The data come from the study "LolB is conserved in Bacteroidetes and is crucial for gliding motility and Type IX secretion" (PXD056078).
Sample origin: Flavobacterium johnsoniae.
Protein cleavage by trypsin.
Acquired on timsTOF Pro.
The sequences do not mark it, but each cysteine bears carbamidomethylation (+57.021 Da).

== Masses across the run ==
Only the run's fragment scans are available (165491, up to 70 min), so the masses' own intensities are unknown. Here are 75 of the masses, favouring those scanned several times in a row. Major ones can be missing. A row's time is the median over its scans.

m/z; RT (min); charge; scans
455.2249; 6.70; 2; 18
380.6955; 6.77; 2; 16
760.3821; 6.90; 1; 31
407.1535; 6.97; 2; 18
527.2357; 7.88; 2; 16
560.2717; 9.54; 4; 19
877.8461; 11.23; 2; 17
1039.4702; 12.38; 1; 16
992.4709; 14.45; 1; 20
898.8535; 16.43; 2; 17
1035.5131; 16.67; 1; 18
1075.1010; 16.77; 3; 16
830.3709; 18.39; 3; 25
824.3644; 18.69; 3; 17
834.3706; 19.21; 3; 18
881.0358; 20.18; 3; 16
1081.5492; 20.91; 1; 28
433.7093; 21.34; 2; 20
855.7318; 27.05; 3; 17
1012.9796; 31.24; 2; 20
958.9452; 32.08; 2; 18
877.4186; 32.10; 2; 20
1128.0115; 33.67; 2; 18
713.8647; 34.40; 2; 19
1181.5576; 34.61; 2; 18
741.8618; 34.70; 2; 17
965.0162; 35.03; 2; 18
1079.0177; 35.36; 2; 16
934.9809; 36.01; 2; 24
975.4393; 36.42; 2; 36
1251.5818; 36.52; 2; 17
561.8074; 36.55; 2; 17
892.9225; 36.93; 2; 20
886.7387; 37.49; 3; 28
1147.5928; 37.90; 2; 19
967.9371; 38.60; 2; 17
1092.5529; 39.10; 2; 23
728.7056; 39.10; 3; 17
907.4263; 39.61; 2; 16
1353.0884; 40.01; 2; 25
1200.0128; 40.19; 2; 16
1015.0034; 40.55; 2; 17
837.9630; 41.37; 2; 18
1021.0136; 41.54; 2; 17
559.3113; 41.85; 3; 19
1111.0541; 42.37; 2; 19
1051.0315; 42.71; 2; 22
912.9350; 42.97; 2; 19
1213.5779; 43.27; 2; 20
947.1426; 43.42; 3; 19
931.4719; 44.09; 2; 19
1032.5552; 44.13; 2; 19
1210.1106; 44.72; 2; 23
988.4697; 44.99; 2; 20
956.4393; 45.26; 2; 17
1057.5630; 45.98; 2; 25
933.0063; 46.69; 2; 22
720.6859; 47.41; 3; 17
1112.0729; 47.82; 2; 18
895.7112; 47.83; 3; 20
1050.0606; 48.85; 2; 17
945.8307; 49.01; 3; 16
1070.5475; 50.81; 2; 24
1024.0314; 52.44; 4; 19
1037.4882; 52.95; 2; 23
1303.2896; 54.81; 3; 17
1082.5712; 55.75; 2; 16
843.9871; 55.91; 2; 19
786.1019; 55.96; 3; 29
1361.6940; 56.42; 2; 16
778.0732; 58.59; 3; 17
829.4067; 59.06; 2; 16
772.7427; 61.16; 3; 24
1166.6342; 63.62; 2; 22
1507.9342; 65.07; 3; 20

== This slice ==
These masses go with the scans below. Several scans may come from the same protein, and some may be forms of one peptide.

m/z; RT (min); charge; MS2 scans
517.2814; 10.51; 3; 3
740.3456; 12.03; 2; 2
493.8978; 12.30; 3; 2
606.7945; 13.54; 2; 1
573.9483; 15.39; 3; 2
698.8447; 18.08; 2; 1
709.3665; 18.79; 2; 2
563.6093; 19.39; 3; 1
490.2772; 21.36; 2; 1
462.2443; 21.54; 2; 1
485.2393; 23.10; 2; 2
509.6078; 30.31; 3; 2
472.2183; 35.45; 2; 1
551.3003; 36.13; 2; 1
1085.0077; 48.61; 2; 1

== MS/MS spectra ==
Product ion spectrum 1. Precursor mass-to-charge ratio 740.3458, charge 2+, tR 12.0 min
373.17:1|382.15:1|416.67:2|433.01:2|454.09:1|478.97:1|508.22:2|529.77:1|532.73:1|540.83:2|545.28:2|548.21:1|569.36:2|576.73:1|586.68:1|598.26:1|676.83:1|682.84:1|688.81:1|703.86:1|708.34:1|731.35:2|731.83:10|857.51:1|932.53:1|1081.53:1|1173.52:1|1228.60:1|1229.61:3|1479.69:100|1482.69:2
Best match: DHFNGGGHINAAGGR
Confidence: 0.60
Also possible: none close
From: Fjo19 (fjo19, Q8KRN5), if the peptide is right
Assignments: y6 (545.28); y14 2+ (682.84); b3-H2O (382.15); b12-H2O (1173.52); p-H2O 2+ (731.35); p-NH3 2+ (731.83); p (1479.69)

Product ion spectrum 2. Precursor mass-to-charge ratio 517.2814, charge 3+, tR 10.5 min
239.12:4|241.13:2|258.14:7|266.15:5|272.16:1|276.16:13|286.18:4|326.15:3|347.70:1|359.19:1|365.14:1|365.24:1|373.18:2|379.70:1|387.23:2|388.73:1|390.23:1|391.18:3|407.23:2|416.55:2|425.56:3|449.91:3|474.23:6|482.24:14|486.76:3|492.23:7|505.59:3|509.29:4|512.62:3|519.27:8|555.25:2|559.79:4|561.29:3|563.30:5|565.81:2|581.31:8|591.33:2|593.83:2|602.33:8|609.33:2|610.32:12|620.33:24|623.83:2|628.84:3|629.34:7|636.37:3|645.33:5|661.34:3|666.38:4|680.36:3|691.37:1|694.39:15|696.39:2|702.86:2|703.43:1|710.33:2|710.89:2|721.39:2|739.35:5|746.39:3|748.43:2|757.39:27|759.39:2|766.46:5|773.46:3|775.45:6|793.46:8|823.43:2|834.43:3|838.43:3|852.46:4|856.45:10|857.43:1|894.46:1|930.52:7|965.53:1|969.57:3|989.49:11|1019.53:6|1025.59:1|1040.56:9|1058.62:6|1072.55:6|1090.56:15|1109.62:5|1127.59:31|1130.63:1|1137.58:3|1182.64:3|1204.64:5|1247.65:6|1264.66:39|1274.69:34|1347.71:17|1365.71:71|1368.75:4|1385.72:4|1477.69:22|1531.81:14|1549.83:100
Best match: not identified

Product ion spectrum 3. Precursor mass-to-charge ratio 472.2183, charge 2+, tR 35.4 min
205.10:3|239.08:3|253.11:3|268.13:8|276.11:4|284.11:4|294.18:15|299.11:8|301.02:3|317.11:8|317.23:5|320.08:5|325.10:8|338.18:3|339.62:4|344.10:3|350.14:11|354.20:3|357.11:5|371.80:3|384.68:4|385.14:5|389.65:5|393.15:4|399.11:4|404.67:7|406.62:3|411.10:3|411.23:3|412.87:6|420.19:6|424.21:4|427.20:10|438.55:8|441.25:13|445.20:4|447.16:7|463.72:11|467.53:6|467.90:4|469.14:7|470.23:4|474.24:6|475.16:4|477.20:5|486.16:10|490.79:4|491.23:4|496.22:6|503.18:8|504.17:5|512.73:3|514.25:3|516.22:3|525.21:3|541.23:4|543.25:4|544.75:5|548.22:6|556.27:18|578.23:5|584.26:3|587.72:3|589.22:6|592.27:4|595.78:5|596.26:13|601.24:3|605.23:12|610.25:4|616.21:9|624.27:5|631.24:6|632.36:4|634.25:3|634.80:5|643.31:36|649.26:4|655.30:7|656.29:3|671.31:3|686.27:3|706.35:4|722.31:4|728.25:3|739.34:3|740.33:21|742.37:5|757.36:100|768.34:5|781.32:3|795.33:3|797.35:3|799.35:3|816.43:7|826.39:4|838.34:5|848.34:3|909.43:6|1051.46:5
Best match: WNSDFFK
Confidence: 0.99
Also possible: none close
From: tRNA (guanine-N(7)-)-methyltransferase (trmB, A5FKA8)
Assignments: y2 +FK (294.18); y3 +F (441.25); y4 +D (556.27); y5 +S (643.31); y6 +N (757.36); b4 (503.18); y6-H2O (739.34); y6-NH3 (740.33); b2-NH3 (284.11); b4-NH3 (486.16); int(NSD) (317.11); int(SDF) (350.14)

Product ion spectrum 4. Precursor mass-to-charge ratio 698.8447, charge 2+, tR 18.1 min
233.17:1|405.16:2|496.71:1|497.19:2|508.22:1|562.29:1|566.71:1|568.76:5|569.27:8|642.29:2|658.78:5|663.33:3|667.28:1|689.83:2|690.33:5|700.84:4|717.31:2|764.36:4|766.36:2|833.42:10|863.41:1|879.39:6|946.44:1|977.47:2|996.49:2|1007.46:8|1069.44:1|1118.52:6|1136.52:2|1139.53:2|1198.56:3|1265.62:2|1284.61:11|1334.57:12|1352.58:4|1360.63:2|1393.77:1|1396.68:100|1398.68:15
Best match: IFEKDTENCIK
Confidence: 0.99
Also possible: none close
From: Fjo19 (fjo19, Q8KRN5)
Assignments: y5 (663.33); y6 +T (764.36); y7 +D (879.39); y8 +K (1007.46); y9 +E (1136.52); y9 2+ (568.76); y10 2+ +F (642.29); b7 (863.41); b8 +N (977.47); y9-H2O (1118.52); a2 (233.17); p-H2O 2+ (689.83); p-NH3 2+ (690.33); p (1396.68)

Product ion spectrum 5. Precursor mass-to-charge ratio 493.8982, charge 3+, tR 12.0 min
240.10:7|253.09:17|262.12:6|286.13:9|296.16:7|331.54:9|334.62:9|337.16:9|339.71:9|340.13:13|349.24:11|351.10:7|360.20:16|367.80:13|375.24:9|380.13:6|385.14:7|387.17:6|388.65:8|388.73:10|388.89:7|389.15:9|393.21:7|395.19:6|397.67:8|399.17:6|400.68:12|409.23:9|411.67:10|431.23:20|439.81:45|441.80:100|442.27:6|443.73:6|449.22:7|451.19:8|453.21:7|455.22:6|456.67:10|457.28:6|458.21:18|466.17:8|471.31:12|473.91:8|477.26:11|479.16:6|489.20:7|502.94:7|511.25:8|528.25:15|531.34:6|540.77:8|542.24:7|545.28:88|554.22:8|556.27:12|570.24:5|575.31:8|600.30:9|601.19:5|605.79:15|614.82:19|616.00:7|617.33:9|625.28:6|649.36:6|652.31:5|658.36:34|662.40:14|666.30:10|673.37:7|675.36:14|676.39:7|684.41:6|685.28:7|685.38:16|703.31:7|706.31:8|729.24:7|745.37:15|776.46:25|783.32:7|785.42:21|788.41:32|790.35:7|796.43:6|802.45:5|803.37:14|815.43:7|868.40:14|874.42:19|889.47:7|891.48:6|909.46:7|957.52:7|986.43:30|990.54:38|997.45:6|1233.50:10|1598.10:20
Best match: DHFNGGGHINAAGGR
Confidence: 0.99
Also possible: none close
From: Fjo19 (fjo19, Q8KRN5)
Assignments: y4 (360.20); y5 +A (431.23); y6 +N (545.28); y7 +I (658.36); y10 +GGH (909.46); y12 2+ +NG (540.77); b2 +DH (253.09); b7 (685.28); b8 2+ +H (411.67); y6-NH3 (528.25); y13-NH3 2+ (605.79); b7-NH3 2+ (334.62)

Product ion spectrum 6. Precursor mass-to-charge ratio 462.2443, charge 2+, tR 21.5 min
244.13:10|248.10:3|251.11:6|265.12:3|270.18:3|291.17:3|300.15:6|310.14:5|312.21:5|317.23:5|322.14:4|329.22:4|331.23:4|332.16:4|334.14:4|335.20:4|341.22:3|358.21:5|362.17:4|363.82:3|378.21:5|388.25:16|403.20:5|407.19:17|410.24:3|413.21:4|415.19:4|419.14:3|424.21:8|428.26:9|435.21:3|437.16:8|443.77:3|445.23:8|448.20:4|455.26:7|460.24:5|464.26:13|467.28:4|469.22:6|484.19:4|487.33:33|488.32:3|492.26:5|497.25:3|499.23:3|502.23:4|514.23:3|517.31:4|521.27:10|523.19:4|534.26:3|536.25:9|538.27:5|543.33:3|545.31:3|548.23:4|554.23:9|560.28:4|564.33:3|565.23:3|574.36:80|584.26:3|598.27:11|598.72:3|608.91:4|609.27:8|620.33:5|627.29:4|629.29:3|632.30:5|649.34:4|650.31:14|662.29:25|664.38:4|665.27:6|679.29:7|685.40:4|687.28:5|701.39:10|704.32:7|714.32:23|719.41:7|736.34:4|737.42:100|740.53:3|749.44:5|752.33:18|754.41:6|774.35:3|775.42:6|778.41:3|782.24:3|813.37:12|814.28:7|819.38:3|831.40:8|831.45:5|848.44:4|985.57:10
Best match: GEYSVGLAK
Confidence: 0.99
Also possible: none close
From: tRNA (guanine-N(7)-)-methyltransferase (trmB, A5FKA8)
Assignments: y3 +LAK (331.23); y4 +G (388.25); y5 +V (487.33); y6 +S (574.36); y7 +Y (737.42); y7-H2O (719.41); a3 (322.14); int(SVG) (244.13)

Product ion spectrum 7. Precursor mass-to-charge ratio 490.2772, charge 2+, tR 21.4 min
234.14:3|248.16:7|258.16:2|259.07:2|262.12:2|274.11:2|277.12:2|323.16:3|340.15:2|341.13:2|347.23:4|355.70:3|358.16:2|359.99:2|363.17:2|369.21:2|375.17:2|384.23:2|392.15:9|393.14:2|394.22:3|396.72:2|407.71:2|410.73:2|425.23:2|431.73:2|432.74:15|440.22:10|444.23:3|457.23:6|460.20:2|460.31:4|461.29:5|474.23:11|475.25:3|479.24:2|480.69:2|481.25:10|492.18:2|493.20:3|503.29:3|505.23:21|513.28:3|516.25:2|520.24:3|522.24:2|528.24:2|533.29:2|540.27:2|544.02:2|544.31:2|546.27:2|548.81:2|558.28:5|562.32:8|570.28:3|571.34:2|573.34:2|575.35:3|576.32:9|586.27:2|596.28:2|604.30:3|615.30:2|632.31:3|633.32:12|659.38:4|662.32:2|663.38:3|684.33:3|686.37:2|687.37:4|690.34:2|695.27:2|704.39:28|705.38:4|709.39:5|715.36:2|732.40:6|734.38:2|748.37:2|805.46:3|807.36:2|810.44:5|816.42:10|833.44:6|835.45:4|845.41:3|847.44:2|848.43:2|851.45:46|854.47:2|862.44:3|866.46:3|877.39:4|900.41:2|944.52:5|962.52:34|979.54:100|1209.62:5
Best match: KFEDLVTK
Confidence: 0.99
Also possible: none close
From: Fjo19 (fjo19, Q8KRN5)
Assignments: y2 +TK (248.16); y3 +V (347.23); y4 +L (460.31); y5 +D (575.35); y6 +E (704.39); y7 +F (851.45); b4 (520.24); b5 +L (633.32); b6 +V (732.40); b7 +T (833.44); y6-H2O (686.37); b2-H2O (258.16); b6-NH3 (715.36); b7-NH3 (816.42); p (979.54); int(EDL-H2O) (340.15); int(EDL) (358.16); int(FED) (392.15); int(FEDL) (505.23)

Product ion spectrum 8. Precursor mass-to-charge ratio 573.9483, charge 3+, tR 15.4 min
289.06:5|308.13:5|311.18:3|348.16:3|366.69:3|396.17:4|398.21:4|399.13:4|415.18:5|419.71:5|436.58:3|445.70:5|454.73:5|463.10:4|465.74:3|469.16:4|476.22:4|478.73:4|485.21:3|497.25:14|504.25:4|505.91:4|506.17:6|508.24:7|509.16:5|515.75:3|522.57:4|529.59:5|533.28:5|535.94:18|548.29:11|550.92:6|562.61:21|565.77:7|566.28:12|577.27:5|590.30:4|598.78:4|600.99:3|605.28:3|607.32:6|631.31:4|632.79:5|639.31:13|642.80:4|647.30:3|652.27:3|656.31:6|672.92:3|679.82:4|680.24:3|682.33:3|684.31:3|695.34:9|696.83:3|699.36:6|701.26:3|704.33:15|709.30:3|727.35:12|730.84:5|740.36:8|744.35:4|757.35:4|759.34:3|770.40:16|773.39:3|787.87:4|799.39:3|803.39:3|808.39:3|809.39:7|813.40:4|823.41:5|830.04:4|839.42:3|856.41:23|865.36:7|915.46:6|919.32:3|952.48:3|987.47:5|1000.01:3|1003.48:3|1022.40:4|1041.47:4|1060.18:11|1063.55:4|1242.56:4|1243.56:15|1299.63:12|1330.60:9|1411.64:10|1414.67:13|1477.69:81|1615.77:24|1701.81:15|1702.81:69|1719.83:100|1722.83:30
Best match: NKAEFHHSIMSQYK
Confidence: 0.99
Also possible: none close
From: Desmoglein-1 (DSG1, Q02413, Homo sapiens), a common contaminant
Assignments: y5 (656.31); y7 +SI (856.41); y8 2+ +H (497.25); y9 2+ +H (565.77); y10 2+ +F (639.31); y12 +AE (1477.69); y13 2+ +K (803.39); y13 3+ (535.94); b5 (590.30); b6 +H (727.35); b8 2+ +HS (476.22); y4-NH3 (508.24); y7-H2O 2+ (419.71); y12-NH3 2+ (730.84); b11-H2O 2+ (632.79); b12-H2O 2+ (696.83); a6 (699.36); p (1719.83); int(AEF) (348.16); int(AEFH) (485.21)

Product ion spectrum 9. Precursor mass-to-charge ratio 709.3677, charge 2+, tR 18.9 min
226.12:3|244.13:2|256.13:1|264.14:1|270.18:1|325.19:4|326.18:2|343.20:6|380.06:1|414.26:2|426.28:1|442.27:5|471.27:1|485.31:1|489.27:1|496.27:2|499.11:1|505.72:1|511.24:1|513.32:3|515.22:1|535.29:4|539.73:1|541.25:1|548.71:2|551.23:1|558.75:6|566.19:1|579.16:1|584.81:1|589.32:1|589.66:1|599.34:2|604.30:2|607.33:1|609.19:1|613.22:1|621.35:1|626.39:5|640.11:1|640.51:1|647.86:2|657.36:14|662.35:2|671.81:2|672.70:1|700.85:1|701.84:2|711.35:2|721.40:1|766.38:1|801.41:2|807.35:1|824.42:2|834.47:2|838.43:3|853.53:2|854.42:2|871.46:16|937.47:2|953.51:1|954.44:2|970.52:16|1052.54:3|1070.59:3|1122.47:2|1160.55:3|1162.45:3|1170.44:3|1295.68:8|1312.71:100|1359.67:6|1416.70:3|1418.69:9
Best match: none found

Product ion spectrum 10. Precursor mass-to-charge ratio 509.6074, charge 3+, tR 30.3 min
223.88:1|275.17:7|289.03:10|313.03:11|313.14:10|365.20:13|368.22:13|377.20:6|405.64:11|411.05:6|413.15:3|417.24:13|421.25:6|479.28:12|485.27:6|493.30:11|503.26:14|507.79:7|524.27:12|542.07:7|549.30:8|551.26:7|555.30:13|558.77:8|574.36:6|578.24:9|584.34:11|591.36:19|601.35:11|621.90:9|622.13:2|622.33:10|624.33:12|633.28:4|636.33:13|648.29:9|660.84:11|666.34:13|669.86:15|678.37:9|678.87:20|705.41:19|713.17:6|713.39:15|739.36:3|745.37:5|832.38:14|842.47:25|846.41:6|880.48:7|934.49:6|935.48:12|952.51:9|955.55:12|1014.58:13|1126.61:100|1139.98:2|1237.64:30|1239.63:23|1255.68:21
Best match: TAVENGLHNVAFVR
Confidence: 0.99
Also possible: none close
From: tRNA (guanine-N(7)-)-methyltransferase (trmB, A5FKA8)
Assignments: y3 +FVR (421.25); y5 +VA (591.36); y6 +N (705.41); y7 +H (842.47); y8 +L (955.55); y10 +NG (1126.61); y13 2+ +AVE (713.39); y11-H2O (1237.64)

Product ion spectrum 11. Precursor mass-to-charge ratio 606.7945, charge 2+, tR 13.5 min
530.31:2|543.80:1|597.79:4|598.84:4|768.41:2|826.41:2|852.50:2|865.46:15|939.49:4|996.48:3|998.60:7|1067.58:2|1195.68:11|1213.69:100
Best match: ESMPTHVNAAR
Confidence: 0.90
Also possible: none close
From: GH3 auxin-responsive promoter (Fjoh_1025, A5FL67)
Assignments: y5 (530.31); y7 +TH (768.41); y8 +P (865.46); y9 +M (996.48); p-H2O 2+ (597.79)
Likely also present: NTPDRLEIKK, 2+, precursor 607.35. Ions: b7 (826.41); b8 (939.49); y8 (998.60); b9 (1067.58)

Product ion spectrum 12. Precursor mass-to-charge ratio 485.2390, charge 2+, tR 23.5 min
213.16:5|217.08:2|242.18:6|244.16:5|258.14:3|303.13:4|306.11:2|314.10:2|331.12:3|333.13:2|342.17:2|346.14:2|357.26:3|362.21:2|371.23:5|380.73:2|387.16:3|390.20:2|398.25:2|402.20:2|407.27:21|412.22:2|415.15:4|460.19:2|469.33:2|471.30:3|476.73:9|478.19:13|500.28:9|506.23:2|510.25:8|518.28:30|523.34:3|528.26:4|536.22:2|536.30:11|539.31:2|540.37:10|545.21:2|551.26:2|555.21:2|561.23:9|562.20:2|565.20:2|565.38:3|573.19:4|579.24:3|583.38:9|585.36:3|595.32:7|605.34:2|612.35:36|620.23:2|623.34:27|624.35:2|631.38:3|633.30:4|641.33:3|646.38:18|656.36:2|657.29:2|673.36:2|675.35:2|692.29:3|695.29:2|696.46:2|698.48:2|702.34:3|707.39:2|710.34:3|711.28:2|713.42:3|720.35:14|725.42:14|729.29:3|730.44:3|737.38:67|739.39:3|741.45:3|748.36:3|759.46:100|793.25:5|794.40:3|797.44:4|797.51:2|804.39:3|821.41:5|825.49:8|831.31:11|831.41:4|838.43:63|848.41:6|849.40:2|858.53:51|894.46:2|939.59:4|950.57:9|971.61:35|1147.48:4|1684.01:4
Best match: MTNSEFLK
Confidence: 0.99
Also possible: none close
From: tRNA (guanine-N(7)-)-methyltransferase (trmB, A5FKA8)
Assignments: y3 +FLK (407.27); y4 +E (536.30); y5 +S (623.34); y6 +N (737.38); y7 +T (838.43); y2-H2O (242.18); y6-NH3 (720.35); y7-NH3 (821.41); b5-H2O (545.21); p-NH3 2+ (476.73); int(NSE) (331.12); int(EFL) (390.20); int(NSEF) (478.19)

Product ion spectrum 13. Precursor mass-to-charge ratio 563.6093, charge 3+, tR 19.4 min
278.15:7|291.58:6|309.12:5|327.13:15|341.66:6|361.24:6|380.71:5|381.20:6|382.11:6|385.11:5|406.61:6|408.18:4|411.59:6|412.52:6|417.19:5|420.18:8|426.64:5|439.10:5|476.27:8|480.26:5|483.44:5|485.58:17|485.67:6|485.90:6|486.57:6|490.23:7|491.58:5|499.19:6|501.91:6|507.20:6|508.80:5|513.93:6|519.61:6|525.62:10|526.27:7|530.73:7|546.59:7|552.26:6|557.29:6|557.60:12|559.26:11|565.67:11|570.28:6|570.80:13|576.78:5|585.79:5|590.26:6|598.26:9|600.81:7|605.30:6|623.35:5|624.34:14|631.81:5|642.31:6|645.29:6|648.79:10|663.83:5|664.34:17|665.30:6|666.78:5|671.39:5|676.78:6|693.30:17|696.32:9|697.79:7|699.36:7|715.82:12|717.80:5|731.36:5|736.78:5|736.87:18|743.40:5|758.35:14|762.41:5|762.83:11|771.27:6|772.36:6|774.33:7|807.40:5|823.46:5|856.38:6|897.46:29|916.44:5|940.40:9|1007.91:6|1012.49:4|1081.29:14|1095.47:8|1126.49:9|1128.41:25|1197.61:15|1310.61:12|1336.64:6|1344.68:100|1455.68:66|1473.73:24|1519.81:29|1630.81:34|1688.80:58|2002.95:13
Best match: DTQFGKDHHFDTIK
Confidence: 0.99
Also possible: none close
From: GH3 auxin-responsive promoter (Fjoh_1025, A5FL67)
Assignments: y3 +TIK (361.24); y4 +D (476.27); y5 +F (623.35); y7 +HH (897.46); y8 +D (1012.49); y9 2+ +K (570.80); y10 +G (1197.61); y11 +F (1344.68); y12 2+ +Q (736.87); y12 3+ (491.58); y11-H2O 2+ (663.83); y11-NH3 2+ (664.34); y12-NH3 (1455.68); b3-H2O (327.13); b7-H2O (774.33); b10-H2O 2+ (598.26); p-H2O 3+ (557.60)

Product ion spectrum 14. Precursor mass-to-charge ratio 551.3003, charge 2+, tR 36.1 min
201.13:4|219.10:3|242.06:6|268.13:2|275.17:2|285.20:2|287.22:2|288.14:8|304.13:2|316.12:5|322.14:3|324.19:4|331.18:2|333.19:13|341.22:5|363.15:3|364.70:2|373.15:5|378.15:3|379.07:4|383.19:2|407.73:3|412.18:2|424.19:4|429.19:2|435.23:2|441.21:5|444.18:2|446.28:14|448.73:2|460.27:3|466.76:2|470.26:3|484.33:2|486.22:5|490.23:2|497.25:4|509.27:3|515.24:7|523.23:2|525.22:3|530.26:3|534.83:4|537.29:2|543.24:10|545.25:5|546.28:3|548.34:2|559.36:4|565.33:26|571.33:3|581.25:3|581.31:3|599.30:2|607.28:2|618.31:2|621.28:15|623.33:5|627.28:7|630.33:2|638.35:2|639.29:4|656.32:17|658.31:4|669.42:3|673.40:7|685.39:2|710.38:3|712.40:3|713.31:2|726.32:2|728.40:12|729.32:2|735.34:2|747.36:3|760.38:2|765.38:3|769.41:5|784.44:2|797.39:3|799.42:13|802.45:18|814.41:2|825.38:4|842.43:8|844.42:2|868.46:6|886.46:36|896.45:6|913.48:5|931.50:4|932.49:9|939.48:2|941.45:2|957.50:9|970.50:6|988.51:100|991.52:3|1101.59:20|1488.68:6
Best match: IGEENILWK
Confidence: 0.99
Also possible: none close
From: GH3 auxin-responsive promoter (Fjoh_1025, A5FL67)
Assignments: y2 +WK (333.19); y3 +L (446.28); y4 +I (559.36); y5 +N (673.40); y6 +E (802.45); y7 +E (931.50); y8 +G (988.51); b4 (429.19); b5 +N (543.24); b6 +I (656.32); b7 +L (769.41); y6-H2O (784.44); y7-H2O (913.48); y8-H2O (970.50); b6-NH3 (639.29); a5 (515.24); p (1101.59); int(EENI) (486.22)

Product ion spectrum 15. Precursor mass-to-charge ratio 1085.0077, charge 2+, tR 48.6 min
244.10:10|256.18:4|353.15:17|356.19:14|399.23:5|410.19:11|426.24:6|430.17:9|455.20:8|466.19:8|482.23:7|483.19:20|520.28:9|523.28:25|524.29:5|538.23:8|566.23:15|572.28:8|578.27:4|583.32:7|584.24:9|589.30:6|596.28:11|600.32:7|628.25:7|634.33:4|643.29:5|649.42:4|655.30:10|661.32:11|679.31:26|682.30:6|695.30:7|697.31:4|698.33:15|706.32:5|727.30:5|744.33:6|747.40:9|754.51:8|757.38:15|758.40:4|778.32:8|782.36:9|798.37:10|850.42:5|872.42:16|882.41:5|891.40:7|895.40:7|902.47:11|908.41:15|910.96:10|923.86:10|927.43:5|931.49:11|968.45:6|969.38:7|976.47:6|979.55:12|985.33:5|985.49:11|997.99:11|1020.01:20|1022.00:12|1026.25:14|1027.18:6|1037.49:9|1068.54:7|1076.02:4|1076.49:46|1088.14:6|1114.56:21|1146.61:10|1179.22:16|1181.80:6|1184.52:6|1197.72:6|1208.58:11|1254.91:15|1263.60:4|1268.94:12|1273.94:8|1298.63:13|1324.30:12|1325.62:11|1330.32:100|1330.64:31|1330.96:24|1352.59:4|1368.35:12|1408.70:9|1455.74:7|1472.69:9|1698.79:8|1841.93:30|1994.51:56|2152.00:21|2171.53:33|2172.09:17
Best match: TSYMTLTQEELDSFNYVK
Confidence: 0.99
Also possible: none close
From: Fjo19 (fjo19, Q8KRN5)
Assignments: y4 (523.28); y6 +SF (757.38); y7 +D (872.42); y8 +L (985.49); y9 +E (1114.56); y12 +TQE (1472.69); b4 (483.19); b5 +T (584.24); b6 +L (697.31); b7 +T (798.37); b10 +QEE (1184.52); b5-H2O (566.23); b6-H2O (679.31); b8-H2O (908.41); p-H2O 2+ (1076.02); p-NH3 2+ (1076.49)

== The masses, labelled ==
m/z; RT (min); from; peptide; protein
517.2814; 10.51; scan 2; not assigned; -
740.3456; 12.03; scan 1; DHFNGGGHINAAGGR (uncertain); fjo19, if the peptide is right
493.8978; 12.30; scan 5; DHFNGGGHINAAGGR; fjo19
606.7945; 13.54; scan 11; ESMPTHVNAAR; GH3 auxin-responsive promoter (A5FL67)
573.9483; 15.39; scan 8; NKAEFHHSIMSQYK; DSG1 of Homo sapiens, a contaminant
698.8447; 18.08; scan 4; IFEKDTENCIK; fjo19
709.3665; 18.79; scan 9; not assigned; -
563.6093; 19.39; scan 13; DTQFGKDHHFDTIK; GH3 auxin-responsive promoter (A5FL67)
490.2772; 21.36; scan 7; KFEDLVTK; fjo19
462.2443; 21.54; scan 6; GEYSVGLAK; trmB
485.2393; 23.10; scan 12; MTNSEFLK; trmB
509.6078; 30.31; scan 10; TAVENGLHNVAFVR; trmB
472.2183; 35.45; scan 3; WNSDFFK; trmB
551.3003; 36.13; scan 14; IGEENILWK; GH3 auxin-responsive promoter (A5FL67)
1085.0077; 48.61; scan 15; TSYMTLTQEELDSFNYVK; fjo19

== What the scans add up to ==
- Scans 3, 6, 10 and 12: 4 peptides of tRNA (guanine-N(7)-)-methyltransferase (trmB, A5FKA8). These scans cover residues 38-44, 58-66, 89-102 and 138-145 of its 225 residues.
- Scans 4, 5, 7 and 15: 4 peptides of Fjo19 (fjo19, Q8KRN5). These scans cover residues 72-82, 233-250, 299-313 and 324-331 of its 334 residues. Scan 1 may belong here too.
- Scans 11, 13 and 14: 3 peptides of GH3 auxin-responsive promoter (Fjoh_1025, A5FL67). These scans cover residues 43-56, 82-90 and 114-124 of its 494 residues.